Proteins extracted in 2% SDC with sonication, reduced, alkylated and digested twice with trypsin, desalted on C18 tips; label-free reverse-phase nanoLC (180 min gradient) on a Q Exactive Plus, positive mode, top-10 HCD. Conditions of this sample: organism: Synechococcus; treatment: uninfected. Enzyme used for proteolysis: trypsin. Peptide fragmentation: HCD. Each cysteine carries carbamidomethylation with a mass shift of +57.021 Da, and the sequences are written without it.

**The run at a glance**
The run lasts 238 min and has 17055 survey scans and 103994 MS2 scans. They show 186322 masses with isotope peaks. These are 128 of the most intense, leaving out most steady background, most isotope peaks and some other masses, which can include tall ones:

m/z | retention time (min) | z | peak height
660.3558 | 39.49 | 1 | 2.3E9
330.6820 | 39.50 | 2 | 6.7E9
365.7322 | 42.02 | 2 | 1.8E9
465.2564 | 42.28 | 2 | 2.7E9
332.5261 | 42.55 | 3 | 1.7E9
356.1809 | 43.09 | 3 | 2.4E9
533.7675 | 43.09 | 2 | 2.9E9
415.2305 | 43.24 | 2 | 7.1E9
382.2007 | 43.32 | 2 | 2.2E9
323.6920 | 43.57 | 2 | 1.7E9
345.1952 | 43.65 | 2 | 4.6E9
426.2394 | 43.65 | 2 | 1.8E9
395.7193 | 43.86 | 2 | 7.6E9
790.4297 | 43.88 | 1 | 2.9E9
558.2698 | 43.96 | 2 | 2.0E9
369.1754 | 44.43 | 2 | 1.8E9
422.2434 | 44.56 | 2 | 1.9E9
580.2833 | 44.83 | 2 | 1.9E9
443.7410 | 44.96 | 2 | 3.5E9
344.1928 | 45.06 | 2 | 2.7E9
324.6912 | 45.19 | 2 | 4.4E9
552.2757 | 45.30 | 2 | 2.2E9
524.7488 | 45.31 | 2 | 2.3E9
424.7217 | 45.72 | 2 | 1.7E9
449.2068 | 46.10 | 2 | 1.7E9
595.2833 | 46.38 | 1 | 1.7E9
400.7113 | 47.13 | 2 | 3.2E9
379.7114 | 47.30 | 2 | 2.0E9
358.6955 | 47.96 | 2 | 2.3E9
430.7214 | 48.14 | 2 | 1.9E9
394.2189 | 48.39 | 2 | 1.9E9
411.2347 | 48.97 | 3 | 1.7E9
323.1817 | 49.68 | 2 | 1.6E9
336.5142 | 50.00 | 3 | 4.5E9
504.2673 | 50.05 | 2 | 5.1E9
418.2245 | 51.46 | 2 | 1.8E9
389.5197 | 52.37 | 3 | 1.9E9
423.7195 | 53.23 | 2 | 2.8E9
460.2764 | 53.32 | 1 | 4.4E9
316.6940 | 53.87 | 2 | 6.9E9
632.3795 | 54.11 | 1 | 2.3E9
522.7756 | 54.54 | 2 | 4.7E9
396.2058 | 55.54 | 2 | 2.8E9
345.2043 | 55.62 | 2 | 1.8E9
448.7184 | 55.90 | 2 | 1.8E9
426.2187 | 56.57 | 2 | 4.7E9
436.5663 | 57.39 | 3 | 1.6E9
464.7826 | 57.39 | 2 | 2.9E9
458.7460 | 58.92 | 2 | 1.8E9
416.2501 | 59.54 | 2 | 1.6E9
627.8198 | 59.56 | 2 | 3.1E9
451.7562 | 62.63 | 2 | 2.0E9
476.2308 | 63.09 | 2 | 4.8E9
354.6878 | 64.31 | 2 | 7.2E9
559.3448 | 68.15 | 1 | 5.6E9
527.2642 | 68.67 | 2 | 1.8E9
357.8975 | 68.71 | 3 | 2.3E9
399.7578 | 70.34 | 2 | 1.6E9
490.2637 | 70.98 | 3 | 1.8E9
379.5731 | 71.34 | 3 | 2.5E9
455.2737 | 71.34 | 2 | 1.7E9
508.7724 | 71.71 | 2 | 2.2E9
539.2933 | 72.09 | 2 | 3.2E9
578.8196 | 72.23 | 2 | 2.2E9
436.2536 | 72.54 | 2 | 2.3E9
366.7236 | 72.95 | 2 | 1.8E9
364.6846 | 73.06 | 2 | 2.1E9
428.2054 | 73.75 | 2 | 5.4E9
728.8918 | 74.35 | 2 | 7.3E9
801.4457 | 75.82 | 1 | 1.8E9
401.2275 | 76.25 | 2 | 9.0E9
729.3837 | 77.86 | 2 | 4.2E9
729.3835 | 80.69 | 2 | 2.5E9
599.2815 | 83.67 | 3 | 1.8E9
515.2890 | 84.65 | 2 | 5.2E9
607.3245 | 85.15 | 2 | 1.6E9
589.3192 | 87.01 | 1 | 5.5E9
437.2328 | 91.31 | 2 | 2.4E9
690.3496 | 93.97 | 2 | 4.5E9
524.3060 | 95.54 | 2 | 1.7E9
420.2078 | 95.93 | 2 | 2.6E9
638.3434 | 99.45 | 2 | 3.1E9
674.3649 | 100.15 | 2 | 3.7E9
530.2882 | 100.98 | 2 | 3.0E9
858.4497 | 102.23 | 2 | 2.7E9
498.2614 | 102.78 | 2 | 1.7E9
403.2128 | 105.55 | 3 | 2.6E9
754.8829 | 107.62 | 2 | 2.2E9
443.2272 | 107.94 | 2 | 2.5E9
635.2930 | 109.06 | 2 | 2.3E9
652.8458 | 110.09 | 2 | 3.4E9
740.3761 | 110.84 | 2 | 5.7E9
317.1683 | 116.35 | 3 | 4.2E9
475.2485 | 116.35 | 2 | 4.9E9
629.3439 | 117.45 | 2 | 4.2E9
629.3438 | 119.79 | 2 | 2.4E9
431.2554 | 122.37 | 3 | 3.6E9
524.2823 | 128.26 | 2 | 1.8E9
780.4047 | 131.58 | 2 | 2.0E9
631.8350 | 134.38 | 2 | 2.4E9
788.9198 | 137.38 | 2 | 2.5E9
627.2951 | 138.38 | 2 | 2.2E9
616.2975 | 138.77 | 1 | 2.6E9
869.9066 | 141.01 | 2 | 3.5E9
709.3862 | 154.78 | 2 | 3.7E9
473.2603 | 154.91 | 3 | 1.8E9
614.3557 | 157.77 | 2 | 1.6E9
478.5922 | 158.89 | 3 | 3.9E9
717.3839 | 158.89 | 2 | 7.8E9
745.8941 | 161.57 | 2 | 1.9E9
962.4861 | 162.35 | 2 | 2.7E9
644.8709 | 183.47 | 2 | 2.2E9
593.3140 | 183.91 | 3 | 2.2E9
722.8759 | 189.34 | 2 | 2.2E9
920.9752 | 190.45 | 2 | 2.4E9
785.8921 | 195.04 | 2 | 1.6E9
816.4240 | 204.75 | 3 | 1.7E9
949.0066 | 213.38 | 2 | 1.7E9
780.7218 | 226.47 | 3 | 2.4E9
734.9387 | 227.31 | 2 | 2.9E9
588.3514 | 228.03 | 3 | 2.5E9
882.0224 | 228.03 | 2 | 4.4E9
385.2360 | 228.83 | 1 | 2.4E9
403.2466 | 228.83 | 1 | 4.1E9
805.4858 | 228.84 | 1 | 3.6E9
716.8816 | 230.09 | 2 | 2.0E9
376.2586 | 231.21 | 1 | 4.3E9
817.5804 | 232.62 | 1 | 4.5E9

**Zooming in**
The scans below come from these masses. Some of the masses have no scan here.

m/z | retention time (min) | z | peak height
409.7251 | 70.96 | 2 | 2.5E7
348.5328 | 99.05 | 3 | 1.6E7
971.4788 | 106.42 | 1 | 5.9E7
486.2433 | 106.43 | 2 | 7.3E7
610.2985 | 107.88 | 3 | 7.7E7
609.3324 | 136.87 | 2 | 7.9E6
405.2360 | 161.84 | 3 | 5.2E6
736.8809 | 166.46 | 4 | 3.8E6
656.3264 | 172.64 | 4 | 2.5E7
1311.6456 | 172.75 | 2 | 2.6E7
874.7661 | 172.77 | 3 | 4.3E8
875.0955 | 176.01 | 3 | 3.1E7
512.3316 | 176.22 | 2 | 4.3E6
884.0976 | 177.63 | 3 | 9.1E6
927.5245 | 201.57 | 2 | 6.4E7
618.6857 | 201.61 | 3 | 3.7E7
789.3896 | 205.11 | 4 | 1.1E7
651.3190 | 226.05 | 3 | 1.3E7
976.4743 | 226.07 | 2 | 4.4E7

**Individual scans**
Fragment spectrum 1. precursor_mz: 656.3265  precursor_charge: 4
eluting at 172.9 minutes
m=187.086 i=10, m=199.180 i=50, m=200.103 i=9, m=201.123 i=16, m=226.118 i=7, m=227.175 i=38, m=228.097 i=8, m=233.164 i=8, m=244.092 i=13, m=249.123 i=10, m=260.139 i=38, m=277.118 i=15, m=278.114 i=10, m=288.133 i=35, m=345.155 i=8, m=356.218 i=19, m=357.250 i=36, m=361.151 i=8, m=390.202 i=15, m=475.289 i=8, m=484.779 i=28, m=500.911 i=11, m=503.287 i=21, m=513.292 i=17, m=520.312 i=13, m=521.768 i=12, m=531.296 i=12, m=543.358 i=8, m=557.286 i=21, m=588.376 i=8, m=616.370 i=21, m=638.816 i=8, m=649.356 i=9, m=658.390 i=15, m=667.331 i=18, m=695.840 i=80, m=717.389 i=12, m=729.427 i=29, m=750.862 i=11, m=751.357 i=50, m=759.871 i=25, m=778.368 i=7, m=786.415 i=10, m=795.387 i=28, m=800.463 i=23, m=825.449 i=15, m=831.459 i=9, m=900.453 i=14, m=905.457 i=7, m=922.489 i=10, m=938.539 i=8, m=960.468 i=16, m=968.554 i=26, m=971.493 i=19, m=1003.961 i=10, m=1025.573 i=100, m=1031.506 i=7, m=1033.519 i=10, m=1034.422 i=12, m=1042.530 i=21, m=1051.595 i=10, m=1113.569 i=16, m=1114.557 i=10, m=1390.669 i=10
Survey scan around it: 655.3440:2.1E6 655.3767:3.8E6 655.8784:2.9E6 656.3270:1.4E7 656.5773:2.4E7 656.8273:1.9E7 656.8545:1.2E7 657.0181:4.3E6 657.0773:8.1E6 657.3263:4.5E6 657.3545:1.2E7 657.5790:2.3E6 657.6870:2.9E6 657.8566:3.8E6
Peak labels:
- y3 +PLK, 357.250
- y4 +Y, 520.312
- y5 +E, 649.356
- y6 +H, 786.415
- y7 +N, 900.453
- y8 +A, 971.493
- y9 +A, 1042.530
- y9++, 521.768
- y10 +A, 1113.569
- y10++, 557.286
- y11++ +Y, 638.816
- y12++ +G, 667.331
- y13 +G, 1390.669
- y13++, 695.840
- y14++ +Q, 759.871
- y15++ +A, 795.387
- y19++, 1003.961
- b2 +LL, 227.175
- b3 +E, 356.218
- b4 +F, 503.287
- b5 +L, 616.370
- b8 +SSD, 905.457
- b9 +Q, 1033.519
- y14-H2O++, 750.862
- y14-NH3++, 751.357
- a2, 199.180
- a4, 475.289
- a5, 588.376
- internal QA, 200.103
- internal LS, 201.123
- internal DQ, 244.092
- internal EF-CO, 249.123
- internal EF, 277.118
- internal GGY, 278.114
- internal LEF, 390.202
Ranked matches: {"LLEFLSSDQAQGGYAAANHEYPLK": "99%"}
Likely co-fragmented peptide: TWGPAAADALLAR, 2+, precursor 656.85. Ions: b2 288.133, b3 345.155, y5 543.358, y6 658.390, y7 729.427, y8 800.463, y10 968.554, y11 1025.573

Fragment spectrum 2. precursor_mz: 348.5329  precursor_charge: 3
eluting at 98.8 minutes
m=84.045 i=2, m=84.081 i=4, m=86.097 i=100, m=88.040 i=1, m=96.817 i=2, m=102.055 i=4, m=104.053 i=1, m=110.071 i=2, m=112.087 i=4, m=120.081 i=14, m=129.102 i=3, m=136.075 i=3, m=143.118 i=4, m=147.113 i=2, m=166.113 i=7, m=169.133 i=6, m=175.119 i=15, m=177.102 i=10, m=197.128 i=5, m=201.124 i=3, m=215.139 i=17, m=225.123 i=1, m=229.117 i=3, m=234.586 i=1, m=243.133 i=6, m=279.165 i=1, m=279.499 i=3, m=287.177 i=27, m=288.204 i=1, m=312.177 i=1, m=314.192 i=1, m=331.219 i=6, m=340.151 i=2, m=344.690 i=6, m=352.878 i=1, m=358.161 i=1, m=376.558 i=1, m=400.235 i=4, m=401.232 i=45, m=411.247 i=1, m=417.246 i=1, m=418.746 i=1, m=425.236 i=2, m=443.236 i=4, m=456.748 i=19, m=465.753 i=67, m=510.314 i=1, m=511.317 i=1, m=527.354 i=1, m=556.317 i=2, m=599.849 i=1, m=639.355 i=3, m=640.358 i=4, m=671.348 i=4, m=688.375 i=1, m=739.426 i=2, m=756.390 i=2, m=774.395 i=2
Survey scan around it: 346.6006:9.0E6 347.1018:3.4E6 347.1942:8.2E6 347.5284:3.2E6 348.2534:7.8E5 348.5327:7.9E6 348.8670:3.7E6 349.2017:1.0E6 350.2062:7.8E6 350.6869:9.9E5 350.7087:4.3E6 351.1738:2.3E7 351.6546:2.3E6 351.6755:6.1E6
Peak labels:
- y1 +R, 175.119
- y2 +R, 331.219
- y2++, 166.113
- y4++ +LE, 287.177
- y5 +D, 688.375
- y5++, 344.690
- y6++ +L, 401.232
- y7++ +E, 465.753
- b2 +IE, 243.133
- y2-NH3, 314.192
- y3-NH3, 443.236
- y4-NH3, 556.317
- y5-NH3, 671.348
- y7-H2O++, 456.748
- b2-H2O, 225.123
- a2, 215.139
- internal LD-CO, 201.124
- internal LD, 229.117
- internal ELD-H2O, 340.151
- internal ELD, 358.161
- imm(E-H2O), 84.045
- imm(L/I), 86.097
- imm(D), 88.040
- imm(E), 102.055
- imm(R-NH3), 112.087
Ranked matches: {"IELDLERR": "99%"}

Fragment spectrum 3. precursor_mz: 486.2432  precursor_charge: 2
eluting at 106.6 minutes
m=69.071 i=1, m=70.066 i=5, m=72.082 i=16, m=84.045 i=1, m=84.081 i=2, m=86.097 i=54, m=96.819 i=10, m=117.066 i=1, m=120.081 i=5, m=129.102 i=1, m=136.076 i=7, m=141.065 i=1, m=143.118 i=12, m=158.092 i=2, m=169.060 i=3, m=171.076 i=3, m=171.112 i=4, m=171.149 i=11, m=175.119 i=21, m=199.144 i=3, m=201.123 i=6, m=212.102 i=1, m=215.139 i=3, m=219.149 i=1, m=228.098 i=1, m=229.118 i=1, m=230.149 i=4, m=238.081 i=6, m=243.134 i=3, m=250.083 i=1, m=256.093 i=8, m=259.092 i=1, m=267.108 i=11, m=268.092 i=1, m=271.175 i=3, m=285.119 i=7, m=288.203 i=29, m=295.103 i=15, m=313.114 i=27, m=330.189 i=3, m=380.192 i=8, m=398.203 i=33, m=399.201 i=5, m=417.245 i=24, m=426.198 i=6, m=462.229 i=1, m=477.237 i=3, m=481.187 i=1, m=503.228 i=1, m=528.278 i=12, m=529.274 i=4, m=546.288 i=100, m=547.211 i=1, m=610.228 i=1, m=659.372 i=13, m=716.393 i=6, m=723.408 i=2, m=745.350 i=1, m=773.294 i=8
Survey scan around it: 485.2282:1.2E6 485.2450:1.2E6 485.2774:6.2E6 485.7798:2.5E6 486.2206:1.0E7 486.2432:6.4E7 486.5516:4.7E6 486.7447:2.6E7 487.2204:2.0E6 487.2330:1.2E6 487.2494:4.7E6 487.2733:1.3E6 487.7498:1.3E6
Peak labels:
- y1 +R, 175.119
- y2 +L, 288.203
- y3 +E, 417.245
- y4 +E, 546.288
- y5 +I, 659.372
- y5++, 330.189
- y6 +G, 716.393
- b2 +[Gln->pyro-Glu]-QG, 169.060
- b3 +S, 256.093
- b4 +G, 313.114
- b5 +I, 426.198
- y1-NH3, 158.092
- y2-NH3, 271.175
- y4-H2O, 528.278
- b3-H2O, 238.081
- b4-H2O, 295.103
- a1, 84.045
- a2, 141.065
- a3, 228.098
- a4, 285.119
- a5, 398.203
- prec-H2O++, 477.237
- internal GI-CO, 143.118
- internal GI, 171.112
- internal IE-CO, 215.139
- internal IE, 243.134
- internal EE, 259.092
- imm(L/I), 86.097
Ranked matches: {"[Gln->pyro-Glu]-QGSGIEELR": "99%"}

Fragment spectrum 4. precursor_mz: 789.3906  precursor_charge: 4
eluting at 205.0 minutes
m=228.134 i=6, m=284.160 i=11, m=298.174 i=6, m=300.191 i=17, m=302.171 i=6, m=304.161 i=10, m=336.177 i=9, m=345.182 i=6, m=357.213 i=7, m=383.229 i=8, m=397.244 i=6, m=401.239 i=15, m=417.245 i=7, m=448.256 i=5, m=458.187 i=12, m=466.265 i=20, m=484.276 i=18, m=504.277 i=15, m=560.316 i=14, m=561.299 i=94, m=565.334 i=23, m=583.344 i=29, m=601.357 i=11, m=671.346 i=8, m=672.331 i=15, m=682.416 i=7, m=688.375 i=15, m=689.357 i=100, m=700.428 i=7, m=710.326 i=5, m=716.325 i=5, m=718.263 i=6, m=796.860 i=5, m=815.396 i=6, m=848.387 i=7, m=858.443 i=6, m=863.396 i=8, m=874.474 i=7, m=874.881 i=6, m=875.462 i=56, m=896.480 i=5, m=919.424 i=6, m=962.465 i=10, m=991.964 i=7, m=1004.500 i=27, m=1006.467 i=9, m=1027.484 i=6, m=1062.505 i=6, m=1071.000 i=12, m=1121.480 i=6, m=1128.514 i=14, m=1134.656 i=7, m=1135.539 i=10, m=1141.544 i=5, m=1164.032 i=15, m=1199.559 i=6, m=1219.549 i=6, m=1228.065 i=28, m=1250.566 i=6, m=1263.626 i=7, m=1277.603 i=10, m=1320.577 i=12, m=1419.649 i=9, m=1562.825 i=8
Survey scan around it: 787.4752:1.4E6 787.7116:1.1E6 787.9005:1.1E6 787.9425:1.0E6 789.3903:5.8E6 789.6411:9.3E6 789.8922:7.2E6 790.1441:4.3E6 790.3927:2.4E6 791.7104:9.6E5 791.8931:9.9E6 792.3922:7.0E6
Peak labels: -
Ranked matches: none found

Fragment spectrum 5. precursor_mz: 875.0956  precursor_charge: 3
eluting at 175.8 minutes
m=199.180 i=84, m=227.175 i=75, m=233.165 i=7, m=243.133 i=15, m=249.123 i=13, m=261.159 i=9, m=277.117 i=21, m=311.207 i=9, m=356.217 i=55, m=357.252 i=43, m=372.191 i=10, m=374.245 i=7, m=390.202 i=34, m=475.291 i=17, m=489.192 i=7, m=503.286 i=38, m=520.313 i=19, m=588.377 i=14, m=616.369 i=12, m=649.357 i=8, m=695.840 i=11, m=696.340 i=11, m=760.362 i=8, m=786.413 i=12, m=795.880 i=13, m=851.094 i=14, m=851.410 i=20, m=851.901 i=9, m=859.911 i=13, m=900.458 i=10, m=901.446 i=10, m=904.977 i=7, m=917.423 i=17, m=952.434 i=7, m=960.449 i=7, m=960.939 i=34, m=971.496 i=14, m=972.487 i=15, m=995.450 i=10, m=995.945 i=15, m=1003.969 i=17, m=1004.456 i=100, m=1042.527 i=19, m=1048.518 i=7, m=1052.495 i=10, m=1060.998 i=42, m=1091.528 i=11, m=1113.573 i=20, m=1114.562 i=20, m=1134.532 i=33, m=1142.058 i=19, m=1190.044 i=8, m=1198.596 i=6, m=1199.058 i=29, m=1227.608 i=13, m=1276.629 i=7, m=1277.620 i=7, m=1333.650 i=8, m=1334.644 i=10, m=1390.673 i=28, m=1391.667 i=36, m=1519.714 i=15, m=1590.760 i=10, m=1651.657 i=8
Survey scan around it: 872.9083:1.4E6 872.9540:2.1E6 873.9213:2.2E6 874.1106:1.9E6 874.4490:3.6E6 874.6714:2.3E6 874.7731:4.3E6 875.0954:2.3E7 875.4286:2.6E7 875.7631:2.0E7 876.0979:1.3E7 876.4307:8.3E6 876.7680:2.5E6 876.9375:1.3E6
Relative to scan 1, the neutral mass is about 0.99 Da heavier. Shared peaks include that scan's y5, y6, y7, y8, y9, y10, y13 and y13++. Moved by the same mass, divided by the ion's charge: scan 1's y14++ to 760.362, y15++ to 795.880, y19++ to 1004.456.
Peak labels:
- y3 +PLK, 357.252
- y4 +Y, 520.313
- y5 +E, 649.357
- y6 +H, 786.413
- y7 +N, 900.458
- y8 +A, 971.496
- y9 +A, 1042.527
- y10 +A, 1113.573
- y11 +Y, 1276.629
- y12 +G, 1333.650
- y13 +G, 1390.673
- y13++, 695.840
- y14 +Q[Deamidated], 1519.714
- y14++, 760.362
- y15 +A, 1590.760
- y15++, 795.880
- y16++ +Q, 859.911
- y17++ +D, 917.423
- y18++ +S, 960.939
- y19++ +S, 1004.456
- y20++ +L, 1060.998
- y21++ +F, 1134.532
- y22++ +E, 1199.058
- b2 +LL, 227.175
- b3 +E, 356.217
- b4 +F, 503.286
- b5 +L, 616.369
- y18-NH3++, 952.434
- y19-H2O++, 995.450
- y19-NH3++, 995.945
- y22-H2O++, 1190.044
- a2, 199.180
- a4, 475.291
- a5, 588.377
- internal FL-CO, 233.165
- internal LE, 243.133
- internal EF-CO, 249.123
- internal FL, 261.159
- internal EF, 277.117
- internal LEF-H2O, 372.191
- internal LEF, 390.202
- y13++ isotope, 696.340
- y12 isotope, 1334.644
- y13 isotope, 1391.667
Ranked matches: {"LLEFLSSDQAQ[Deamidated]GGYAAANHEYPLK": "98%"}

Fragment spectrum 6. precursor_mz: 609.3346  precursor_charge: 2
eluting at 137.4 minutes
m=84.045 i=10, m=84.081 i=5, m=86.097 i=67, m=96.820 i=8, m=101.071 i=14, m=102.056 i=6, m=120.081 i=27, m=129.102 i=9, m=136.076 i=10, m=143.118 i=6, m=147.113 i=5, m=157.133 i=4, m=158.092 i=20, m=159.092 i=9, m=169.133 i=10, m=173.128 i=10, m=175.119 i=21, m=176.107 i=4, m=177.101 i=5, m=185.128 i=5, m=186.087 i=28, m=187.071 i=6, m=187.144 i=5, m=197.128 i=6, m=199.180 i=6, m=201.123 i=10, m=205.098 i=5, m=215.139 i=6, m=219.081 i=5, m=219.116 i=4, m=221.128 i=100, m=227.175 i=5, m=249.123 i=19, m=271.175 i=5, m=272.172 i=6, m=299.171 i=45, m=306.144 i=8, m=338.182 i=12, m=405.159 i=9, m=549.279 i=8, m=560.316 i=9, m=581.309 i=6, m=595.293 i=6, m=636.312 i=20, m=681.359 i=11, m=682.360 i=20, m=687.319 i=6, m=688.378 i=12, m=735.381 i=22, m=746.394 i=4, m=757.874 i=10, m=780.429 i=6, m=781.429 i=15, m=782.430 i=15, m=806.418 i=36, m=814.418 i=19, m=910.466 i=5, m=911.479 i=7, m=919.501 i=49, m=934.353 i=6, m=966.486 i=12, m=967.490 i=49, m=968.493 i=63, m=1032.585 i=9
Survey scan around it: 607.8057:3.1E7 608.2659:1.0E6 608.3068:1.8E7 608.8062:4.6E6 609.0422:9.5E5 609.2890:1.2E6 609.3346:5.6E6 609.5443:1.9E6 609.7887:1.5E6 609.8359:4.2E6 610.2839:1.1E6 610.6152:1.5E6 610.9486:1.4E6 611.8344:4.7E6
Peak labels:
- y1 +R, 175.119
- y5, 549.279
- y6 +S, 636.312
- y7 +V, 735.381
- y8 +A, 806.418
- y9 +L, 919.501
- y10 +I, 1032.585
- b2 +NA, 186.087
- b3 +I, 299.171
- a2, 158.092
- a3, 271.175
- imm(L/I), 86.097
Ranked matches: {"NAILAVSMATAR": "99%"}

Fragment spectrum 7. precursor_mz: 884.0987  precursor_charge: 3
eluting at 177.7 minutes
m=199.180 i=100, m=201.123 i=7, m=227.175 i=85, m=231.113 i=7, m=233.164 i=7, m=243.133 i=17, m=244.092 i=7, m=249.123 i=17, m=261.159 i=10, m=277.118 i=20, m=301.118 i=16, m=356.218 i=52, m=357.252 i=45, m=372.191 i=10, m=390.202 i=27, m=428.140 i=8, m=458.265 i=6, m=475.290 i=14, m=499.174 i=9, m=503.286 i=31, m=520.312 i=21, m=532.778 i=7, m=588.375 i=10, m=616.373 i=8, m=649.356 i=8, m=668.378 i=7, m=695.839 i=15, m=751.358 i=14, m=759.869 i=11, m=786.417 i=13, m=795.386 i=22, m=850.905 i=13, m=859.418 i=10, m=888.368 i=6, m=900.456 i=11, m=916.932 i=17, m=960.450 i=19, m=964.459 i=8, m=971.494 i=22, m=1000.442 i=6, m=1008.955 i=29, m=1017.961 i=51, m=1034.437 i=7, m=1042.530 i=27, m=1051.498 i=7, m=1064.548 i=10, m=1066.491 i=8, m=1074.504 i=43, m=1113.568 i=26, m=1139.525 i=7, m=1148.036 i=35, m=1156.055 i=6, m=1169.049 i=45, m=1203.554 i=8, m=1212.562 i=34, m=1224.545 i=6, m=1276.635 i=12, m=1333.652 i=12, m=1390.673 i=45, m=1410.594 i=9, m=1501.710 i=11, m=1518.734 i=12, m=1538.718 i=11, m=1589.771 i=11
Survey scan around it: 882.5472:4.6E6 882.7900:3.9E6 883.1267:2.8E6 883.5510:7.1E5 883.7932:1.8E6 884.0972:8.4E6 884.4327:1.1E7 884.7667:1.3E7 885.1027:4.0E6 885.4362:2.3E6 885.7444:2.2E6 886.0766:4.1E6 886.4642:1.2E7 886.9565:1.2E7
Relative to scan 1, the neutral mass is about 28.00 Da heavier. The peaks in common include that scan's y7, y8, y9, y10, y13, y13++, y14++ and y15++. Moved by the same mass, divided by the ion's charge: that scan's y19++ to 1017.961.
Peak labels:
- y3 +PLK, 357.252
- y4 +Y, 520.312
- y5 +E, 649.356
- y6 +H, 786.417
- y7 +N, 900.456
- y8 +A, 971.494
- y9 +A, 1042.530
- y10 +A, 1113.568
- y11 +Y, 1276.635
- y12 +G, 1333.652
- y13 +G, 1390.673
- y13++, 695.839
- y14 +Q, 1518.734
- y14++, 759.869
- y15 +A, 1589.771
- y15++, 795.386
- y16++ +Q, 859.418
- y17++ +D, 916.932
- y18++ +S, 960.450
- y19++ +S[Formyl], 1017.961
- y20++ +L, 1074.504
- y21++ +F, 1148.036
- y22++ +E, 1212.562
- b2 +LL, 227.175
- b3 +E, 356.218
- b4 +F, 503.286
- b5 +L, 616.373
- y14-NH3, 1501.710
- y14-NH3++, 751.358
- y16-NH3++, 850.905
- y19-H2O++, 1008.955
- y21-NH3++, 1139.525
- y22-H2O++, 1203.554
- a2, 199.180
- a4, 475.290
- a5, 588.375
- internal FL-CO, 233.164
- internal LE, 243.133
- internal DQ, 244.092
- internal EF-CO, 249.123
- internal FL, 261.159
- internal EF, 277.118
- internal LEF-H2O, 372.191
- internal LEF, 390.202
Ranked matches: {"LLEFLS[Formyl]SDQAQGGYAAANHEYPLK": "85%"}

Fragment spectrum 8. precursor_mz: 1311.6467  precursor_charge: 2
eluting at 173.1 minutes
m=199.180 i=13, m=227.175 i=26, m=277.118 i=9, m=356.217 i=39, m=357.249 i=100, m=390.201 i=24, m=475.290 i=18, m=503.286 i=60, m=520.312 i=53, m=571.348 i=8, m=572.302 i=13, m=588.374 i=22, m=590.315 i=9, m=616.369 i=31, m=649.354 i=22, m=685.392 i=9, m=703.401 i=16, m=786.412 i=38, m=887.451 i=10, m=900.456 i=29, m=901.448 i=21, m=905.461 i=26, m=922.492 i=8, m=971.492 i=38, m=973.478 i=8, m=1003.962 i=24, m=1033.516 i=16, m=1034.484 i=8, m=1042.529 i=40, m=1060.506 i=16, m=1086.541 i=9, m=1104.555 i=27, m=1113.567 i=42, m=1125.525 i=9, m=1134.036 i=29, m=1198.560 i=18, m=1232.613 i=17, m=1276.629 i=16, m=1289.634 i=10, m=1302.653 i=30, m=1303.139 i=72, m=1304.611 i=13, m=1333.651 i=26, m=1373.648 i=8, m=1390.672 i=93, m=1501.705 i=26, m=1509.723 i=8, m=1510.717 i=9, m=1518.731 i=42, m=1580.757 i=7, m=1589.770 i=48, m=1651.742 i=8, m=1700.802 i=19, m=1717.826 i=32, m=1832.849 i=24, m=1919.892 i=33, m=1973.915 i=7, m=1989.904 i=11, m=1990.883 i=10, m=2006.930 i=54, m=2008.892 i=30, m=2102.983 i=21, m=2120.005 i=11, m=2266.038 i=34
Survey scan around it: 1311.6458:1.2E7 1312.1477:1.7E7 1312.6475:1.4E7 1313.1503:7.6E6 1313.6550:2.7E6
Same neutral mass as scan 1, at another charge and at about the same time. Shared peaks include that scan's y5, y6, y7, y8, y9, y10, y13 and y19++.
Peak labels:
- y3 +PLK, 357.249
- y4 +Y, 520.312
- y5 +E, 649.354
- y6 +H, 786.412
- y7 +N, 900.456
- y8 +A, 971.492
- y9 +A, 1042.529
- y10 +A, 1113.567
- y11 +Y, 1276.629
- y12 +G, 1333.651
- y13 +G, 1390.672
- y14 +Q, 1518.731
- y15 +A, 1589.770
- y16 +Q, 1717.826
- y17 +D, 1832.849
- y18 +S, 1919.892
- y19 +S, 2006.930
- y19++, 1003.962
- y20 +L, 2120.005
- y20++, 1060.506
- y21++ +F, 1134.036
- y22++ +E, 1198.560
- b2 +LL, 227.175
- b3 +E, 356.217
- b4 +F, 503.286
- b5 +L, 616.369
- b6 +S, 703.401
- b8 +SD, 905.461
- b9 +Q, 1033.516
- b10 +A, 1104.555
- b11 +Q, 1232.613
- b12 +G, 1289.634
- b14 +GY, 1509.723
- b15 +A, 1580.757
- b19, 1973.915
- b20 +E, 2102.983
- b21 +Y, 2266.038
- y13-NH3, 1373.648
- y14-NH3, 1501.705
- y16-NH3, 1700.802
- y19-NH3, 1989.904
- y21-NH3++, 1125.525
- b6-H2O, 685.392
- b8-H2O, 887.451
- b10-H2O, 1086.541
- a2, 199.180
- a4, 475.290
- a5, 588.374
- prec-NH3++, 1303.139
- internal EF, 277.118
- internal LEF, 390.201
- b14 isotope, 1510.717
Ranked matches: {"LLEFLSSDQAQGGYAAANHEYPLK": "99%"}

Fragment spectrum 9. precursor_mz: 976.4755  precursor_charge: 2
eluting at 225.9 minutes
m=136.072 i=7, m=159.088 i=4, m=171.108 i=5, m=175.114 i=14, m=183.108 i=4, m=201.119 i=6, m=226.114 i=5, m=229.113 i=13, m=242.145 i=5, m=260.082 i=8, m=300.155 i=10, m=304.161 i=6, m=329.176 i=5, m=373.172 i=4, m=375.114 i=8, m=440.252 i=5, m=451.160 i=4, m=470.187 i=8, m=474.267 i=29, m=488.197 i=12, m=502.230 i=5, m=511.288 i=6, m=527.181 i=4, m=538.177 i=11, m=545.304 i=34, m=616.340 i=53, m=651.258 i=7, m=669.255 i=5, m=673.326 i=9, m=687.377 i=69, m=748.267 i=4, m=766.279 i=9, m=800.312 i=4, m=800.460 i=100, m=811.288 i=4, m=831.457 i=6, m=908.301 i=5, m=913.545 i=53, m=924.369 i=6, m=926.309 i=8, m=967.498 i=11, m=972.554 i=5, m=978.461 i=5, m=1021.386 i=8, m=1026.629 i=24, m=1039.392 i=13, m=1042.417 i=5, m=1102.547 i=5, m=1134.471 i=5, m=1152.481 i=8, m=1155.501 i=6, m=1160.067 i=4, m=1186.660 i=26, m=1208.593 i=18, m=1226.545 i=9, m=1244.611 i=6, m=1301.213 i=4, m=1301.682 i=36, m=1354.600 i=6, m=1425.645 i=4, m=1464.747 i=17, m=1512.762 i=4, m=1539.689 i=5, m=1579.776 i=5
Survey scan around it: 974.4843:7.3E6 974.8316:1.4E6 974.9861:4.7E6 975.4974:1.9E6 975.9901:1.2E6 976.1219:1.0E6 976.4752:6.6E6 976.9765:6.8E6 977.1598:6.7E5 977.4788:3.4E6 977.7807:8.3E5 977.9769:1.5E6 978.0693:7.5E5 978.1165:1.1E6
Peak labels:
- y2 +ER, 304.161
- y4 +GL, 474.267
- y5 +A, 545.304
- y6 +A, 616.340
- y7 +A, 687.377
- y8 +L, 800.460
- y9 +I, 913.545
- y10 +L, 1026.629
- y11 +C, 1186.660
- y12 +D, 1301.682
- y13 +Y, 1464.747
- y14 +D, 1579.776
- b4, 373.172
- b5 +D, 488.197
- b6 +Y, 651.258
- b7 +D, 766.279
- b8 +C, 926.309
- b9 +L, 1039.392
- b10 +I, 1152.481
- b5-H2O, 470.187
- b8-H2O, 908.301
- b9-H2O, 1021.386
- b10-H2O, 1134.471
- internal GLE, 300.155
- internal DSGD, 375.114
- internal DCLI, 502.230
Ranked matches: {"LDSGDYDCLILAAAGLER": "99%"}

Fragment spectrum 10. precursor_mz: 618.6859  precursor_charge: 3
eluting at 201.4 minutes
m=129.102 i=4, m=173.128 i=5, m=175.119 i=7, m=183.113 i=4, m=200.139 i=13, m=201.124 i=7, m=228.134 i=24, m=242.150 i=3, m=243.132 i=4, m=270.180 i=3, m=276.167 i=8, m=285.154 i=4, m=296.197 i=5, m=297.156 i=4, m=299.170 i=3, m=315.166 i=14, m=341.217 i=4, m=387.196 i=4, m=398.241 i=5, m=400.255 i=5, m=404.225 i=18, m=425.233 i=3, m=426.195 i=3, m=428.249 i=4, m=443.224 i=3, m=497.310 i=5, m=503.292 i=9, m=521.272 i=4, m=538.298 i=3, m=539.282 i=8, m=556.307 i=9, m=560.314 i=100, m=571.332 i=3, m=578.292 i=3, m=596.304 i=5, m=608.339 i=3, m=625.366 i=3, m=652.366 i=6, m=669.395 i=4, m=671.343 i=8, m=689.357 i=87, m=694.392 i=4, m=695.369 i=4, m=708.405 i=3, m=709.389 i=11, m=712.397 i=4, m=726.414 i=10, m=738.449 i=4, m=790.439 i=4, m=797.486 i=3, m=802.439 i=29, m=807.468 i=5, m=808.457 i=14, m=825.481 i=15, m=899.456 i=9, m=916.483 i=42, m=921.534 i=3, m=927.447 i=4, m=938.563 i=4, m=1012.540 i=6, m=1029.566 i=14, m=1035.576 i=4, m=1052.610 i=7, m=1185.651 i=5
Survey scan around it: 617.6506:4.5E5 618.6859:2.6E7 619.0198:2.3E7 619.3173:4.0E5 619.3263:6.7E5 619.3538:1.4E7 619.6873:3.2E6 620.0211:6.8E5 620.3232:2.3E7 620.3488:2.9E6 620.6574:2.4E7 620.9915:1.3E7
Peak labels:
- y1 +R, 175.119
- y2 +T, 276.167
- y3 +Q, 404.225
- y4 +V, 503.292
- y5 +G, 560.314
- y6 +E, 689.357
- y7 +L, 802.439
- y8 +N, 916.483
- y9 +L, 1029.566
- y11 +GV, 1185.651
- b2 +LS, 201.124
- b3 +N, 315.166
- b4 +L, 428.249
- b6 +GA, 556.307
- b7 +L, 669.395
- b8 +G, 726.414
- b9 +V, 825.481
- b10 +L, 938.563
- b11 +N, 1052.610
- y3-NH3, 387.196
- y6-H2O, 671.343
- y8-NH3, 899.456
- y9-NH3, 1012.540
- b2-H2O, 183.113
- b3-H2O, 297.156
- b6-H2O, 538.298
- b6-NH3, 539.282
- b7-NH3, 652.366
- b8-H2O, 708.405
- b8-NH3, 709.389
- b9-H2O, 807.468
- b9-NH3, 808.457
- b10-NH3, 921.534
- b11-NH3, 1035.576
- a2, 173.128
- a4, 400.255
- a9, 797.486
- internal NL-CO, 200.139
- internal NL, 228.134
- internal LGA, 242.150
- internal LE, 243.132
- internal LGV, 270.180
- internal NLG, 285.154
- internal GALG, 299.170
- internal LNL, 341.217
Ranked matches: {"LSNLGALGVLNLEGVQTR": "99%"}

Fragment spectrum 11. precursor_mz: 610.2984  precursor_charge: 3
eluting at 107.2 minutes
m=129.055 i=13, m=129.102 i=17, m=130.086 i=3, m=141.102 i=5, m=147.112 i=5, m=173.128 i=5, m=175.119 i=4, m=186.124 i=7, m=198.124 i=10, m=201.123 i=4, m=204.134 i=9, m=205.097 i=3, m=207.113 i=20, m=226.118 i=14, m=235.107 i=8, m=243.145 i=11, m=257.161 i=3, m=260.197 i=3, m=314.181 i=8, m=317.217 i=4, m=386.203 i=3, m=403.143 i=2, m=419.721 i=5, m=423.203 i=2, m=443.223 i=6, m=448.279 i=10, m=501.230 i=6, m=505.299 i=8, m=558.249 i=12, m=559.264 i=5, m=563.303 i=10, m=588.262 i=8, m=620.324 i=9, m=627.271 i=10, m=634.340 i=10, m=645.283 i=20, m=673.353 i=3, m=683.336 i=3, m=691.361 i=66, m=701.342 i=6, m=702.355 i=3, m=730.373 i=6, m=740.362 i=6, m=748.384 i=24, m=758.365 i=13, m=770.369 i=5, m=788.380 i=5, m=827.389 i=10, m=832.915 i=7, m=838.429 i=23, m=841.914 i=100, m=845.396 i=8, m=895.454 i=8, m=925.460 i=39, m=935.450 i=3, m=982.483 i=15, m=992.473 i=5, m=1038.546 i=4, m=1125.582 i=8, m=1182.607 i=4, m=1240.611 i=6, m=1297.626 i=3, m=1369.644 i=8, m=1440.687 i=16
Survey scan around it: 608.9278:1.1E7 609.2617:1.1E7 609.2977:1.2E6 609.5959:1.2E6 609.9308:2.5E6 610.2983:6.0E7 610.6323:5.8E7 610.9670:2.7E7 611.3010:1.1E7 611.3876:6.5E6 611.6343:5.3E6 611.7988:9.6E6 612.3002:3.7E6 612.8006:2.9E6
Peak labels: -
Ranked matches: no reliable match

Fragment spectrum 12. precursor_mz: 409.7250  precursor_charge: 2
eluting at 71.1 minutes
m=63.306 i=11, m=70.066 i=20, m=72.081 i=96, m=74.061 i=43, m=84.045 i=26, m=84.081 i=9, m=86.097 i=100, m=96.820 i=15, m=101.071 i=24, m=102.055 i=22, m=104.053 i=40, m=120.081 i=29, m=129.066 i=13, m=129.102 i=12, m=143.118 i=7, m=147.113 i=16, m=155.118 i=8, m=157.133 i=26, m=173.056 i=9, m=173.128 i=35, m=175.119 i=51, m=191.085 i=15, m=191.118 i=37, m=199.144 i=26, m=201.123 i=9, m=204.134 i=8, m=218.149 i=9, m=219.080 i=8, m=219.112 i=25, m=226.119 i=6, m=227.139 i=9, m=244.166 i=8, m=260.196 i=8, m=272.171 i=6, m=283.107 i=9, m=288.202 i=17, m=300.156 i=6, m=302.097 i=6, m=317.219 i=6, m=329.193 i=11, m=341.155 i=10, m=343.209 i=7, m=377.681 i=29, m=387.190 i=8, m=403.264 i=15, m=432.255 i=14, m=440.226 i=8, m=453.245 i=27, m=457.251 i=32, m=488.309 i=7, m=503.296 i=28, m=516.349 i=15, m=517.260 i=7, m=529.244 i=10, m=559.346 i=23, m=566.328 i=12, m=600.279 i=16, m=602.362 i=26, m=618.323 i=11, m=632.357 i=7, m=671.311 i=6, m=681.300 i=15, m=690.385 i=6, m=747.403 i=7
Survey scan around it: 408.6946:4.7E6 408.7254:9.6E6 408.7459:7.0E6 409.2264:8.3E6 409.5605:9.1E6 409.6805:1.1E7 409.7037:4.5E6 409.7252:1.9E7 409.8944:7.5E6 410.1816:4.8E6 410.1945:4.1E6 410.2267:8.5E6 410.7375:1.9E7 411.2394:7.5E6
Peak labels:
- y1 +K, 147.113
- y2 +I, 260.196
- y4 +EV, 488.309
- y5 +A, 559.346
- y6 +M, 690.385
- y7 +G, 747.403
- b2 +AG, 129.066
- y1-H2O, 129.102
- a2, 101.071
- internal AEV, 300.156
- imm(V), 72.081
- imm(E-H2O), 84.045
- imm(K-NH3), 84.081
- imm(L/I), 86.097
- imm(E), 102.055
- imm(M), 104.053
Ranked matches: {"AGMAEVIK": "99%"}

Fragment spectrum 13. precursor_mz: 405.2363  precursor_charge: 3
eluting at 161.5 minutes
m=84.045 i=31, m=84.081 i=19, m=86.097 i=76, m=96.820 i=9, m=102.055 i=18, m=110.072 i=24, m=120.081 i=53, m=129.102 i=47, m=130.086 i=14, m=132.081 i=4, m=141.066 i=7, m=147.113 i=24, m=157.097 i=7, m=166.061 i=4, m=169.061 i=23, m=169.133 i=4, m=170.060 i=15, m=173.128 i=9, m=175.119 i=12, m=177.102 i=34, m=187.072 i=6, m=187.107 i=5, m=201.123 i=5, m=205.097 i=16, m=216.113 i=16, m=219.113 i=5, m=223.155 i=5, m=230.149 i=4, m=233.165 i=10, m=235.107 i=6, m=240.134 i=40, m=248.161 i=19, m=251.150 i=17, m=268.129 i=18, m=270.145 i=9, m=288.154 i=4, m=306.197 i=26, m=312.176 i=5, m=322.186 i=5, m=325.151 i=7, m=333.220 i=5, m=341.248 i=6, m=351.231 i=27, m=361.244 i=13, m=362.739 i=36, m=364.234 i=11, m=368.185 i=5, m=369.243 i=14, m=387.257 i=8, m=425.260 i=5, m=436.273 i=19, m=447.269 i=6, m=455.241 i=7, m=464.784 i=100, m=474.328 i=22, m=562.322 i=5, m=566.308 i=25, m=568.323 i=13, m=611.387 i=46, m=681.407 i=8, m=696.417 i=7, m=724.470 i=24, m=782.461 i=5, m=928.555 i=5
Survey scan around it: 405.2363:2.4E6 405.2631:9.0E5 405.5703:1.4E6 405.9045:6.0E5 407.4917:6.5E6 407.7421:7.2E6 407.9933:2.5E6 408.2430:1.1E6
Peak labels:
- y1 +K, 147.113
- y2 +T, 248.161
- y3 +L, 361.244
- y4 +L, 474.328
- y5 +H, 611.387
- y5++, 306.197
- y6 +I, 724.470
- y6++, 362.739
- y7++ +F, 436.273
- y8 +G, 928.555
- y8++, 464.784
- b2 +EG, 187.072
- y1-H2O, 129.102
- y1-NH3, 130.086
- y2-H2O, 230.149
- b2-H2O, 169.061
- b3-H2O, 268.129
- b4-H2O, 325.151
- a1, 102.055
- internal GV, 157.097
- internal GF-CO, 177.102
- internal GF, 205.097
- internal IH-CO, 223.155
- internal IH, 251.150
- internal IHL, 364.234
- internal GFIH, 455.241
- imm(E-H2O), 84.045
- imm(K-NH3), 84.081
- imm(L/I), 86.097
- imm(H), 110.072
- imm(F), 120.081
Ranked matches: {"EGVGFIHLLTK": "99%"}

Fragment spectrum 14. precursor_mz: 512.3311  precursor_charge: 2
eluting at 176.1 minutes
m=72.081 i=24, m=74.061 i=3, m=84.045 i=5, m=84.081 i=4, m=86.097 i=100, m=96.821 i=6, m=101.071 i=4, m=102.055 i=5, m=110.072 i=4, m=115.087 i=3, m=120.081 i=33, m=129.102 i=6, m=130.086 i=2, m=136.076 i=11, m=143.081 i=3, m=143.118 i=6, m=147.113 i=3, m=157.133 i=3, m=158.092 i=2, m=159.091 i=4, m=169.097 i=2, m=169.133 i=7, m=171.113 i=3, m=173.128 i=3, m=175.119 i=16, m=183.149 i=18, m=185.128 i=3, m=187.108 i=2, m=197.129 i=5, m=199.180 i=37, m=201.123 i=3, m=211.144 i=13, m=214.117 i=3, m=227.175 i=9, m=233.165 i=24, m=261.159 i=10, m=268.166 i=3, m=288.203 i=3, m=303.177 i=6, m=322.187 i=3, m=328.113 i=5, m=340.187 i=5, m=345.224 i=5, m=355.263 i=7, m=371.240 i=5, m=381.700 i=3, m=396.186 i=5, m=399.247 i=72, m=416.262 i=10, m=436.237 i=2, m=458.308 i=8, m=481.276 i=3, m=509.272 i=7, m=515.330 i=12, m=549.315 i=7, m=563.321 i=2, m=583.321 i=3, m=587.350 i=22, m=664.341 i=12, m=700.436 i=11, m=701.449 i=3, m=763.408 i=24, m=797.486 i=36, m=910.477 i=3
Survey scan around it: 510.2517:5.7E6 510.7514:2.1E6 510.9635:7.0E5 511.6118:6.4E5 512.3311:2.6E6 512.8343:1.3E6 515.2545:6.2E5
Peak labels:
- y1 +R, 175.119
- y2 +L, 288.203
- y3 +G, 345.224
- y4 +L, 458.308
- y5 +E, 587.350
- y6 +L, 700.436
- y7 +P, 797.486
- y7++, 399.247
- b2 +LI, 227.175
- y1-NH3, 158.092
- a2, 199.180
- internal LG-CO, 143.118
- internal LG, 171.113
- internal IP-CO, 183.149
- internal IP, 211.144
- internal PLE, 340.187
- imm(E-H2O), 84.045
- imm(L/I), 86.097
- imm(E), 102.055
Ranked matches: {"LIPLELGLR": "99%"}

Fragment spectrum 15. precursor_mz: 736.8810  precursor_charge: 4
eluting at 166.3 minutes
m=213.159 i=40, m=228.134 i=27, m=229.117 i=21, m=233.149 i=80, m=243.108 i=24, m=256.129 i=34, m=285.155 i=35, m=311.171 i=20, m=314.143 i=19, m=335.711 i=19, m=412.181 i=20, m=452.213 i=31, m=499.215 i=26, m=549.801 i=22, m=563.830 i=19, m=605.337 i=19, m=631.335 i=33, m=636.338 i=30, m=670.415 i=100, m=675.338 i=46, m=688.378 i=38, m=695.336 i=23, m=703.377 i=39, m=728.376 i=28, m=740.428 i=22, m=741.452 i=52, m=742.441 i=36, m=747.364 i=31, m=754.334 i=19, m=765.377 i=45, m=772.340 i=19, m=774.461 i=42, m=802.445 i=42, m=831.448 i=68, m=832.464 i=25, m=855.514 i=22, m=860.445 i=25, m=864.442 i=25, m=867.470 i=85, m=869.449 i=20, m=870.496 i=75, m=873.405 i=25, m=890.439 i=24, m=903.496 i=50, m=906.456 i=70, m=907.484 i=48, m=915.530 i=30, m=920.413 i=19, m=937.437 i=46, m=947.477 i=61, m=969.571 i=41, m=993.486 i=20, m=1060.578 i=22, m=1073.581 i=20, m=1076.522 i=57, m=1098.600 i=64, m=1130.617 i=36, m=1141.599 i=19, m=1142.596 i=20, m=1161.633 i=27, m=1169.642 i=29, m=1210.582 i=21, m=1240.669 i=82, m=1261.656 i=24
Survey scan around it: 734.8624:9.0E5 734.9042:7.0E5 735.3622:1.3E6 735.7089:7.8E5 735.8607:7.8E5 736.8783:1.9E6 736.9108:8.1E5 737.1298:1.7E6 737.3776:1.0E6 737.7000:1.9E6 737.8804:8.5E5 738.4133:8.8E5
Peak labels:
- y6, 670.415
- y6++, 335.711
- y7 +A, 741.452
- y8 +E, 870.496
- y9 +V, 969.571
- y10 +E, 1098.600
- y10++, 549.801
- y11 +A, 1169.642
- y16++, 867.470
- b8, 772.340
- b12, 1210.582
- b3-H2O, 256.129
- b8-H2O, 754.334
- internal VPN, 311.171
- internal PNEA, 412.181
- internal QPPE, 452.213
- internal PNEAS, 499.215
- internal PPEQIA, 636.338
Ranked matches: {"SSVPNEASPVNQPPEQIAEVEAPVVEVK isolated at M+1": "90%"}

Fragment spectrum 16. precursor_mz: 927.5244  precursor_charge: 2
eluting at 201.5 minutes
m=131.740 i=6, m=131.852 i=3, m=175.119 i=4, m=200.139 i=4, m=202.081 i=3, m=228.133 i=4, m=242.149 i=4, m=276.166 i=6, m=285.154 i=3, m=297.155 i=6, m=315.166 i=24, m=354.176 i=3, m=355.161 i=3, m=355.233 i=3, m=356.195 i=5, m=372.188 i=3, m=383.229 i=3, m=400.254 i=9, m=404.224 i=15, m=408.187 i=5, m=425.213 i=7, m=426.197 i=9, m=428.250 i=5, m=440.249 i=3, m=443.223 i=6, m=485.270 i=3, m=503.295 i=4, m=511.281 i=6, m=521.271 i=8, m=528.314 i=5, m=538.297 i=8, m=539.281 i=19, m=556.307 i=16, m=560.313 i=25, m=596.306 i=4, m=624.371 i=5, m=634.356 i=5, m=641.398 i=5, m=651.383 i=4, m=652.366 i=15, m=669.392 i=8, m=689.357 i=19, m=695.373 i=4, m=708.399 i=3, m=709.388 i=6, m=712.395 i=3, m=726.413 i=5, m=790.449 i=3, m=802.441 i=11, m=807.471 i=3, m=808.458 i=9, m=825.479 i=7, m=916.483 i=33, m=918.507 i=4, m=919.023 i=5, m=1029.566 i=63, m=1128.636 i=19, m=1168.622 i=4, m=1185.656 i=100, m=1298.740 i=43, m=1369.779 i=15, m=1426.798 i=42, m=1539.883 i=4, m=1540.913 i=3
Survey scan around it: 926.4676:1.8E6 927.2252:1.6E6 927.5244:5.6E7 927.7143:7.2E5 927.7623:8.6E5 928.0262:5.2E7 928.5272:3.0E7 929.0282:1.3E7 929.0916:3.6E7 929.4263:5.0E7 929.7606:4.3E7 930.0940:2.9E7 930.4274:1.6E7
Same neutral mass as scan 10, in a different charge state and at about the same time. Recurring here: scan 10's y3, y4, y5, y6, y7, y8, y9 and y11.
Peak labels:
- y1 +R, 175.119
- y2 +T, 276.166
- y3 +Q, 404.224
- y4 +V, 503.295
- y5 +G, 560.313
- y6 +E, 689.357
- y7 +L, 802.441
- y8 +N, 916.483
- y9 +L, 1029.566
- y10 +V, 1128.636
- y11 +G, 1185.656
- y12 +L, 1298.740
- y13 +A, 1369.779
- y14 +G, 1426.798
- y15 +L, 1539.883
- b3 +LSN, 315.166
- b4 +L, 428.250
- b5 +G, 485.270
- b6 +A, 556.307
- b7 +L, 669.392
- b8 +G, 726.413
- b9 +V, 825.479
- y11-NH3, 1168.622
- b3-H2O, 297.155
- b6-H2O, 538.297
- b6-NH3, 539.281
- b7-H2O, 651.383
- b7-NH3, 652.366
- b8-H2O, 708.399
- b8-NH3, 709.388
- b9-H2O, 807.471
- b9-NH3, 808.458
- a4, 400.254
- a6, 528.314
- a7, 641.398
- internal NL-CO, 200.139
- internal SN, 202.081
- internal NL, 228.133
- internal LGA, 242.149
- internal NLG, 285.154
- internal LGAL, 355.233
- internal NLGA, 356.195
- internal SNLG, 372.188
Ranked matches: {"LSNLGALGVLNLEGVQTR": "99%"}

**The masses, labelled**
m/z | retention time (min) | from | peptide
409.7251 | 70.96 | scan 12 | AGMAEVIK
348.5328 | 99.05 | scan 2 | IELDLERR
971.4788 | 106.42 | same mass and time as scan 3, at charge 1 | [Gln->pyro-Glu]-QGSGIEELR
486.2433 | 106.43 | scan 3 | [Gln->pyro-Glu]-QGSGIEELR
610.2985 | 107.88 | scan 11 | unknown
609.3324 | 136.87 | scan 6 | NAILAVSMATAR
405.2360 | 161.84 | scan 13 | EGVGFIHLLTK
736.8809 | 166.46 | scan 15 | SSVPNEASPVNQPPEQIAEVEAPVVEVK isolated at M+1
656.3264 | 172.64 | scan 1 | LLEFLSSDQAQGGYAAANHEYPLK
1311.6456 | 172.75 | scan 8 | LLEFLSSDQAQGGYAAANHEYPLK
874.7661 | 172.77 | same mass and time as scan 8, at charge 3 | LLEFLSSDQAQGGYAAANHEYPLK
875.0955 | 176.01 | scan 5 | LLEFLSSDQAQ[Deamidated]GGYAAANHEYPLK
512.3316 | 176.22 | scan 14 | LIPLELGLR
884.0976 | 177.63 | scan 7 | LLEFLS[Formyl]SDQAQGGYAAANHEYPLK
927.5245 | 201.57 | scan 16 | LSNLGALGVLNLEGVQTR
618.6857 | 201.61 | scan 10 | LSNLGALGVLNLEGVQTR
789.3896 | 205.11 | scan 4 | unknown
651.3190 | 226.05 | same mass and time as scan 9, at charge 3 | LDSGDYDCLILAAAGLER
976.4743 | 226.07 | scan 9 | LDSGDYDCLILAAAGLER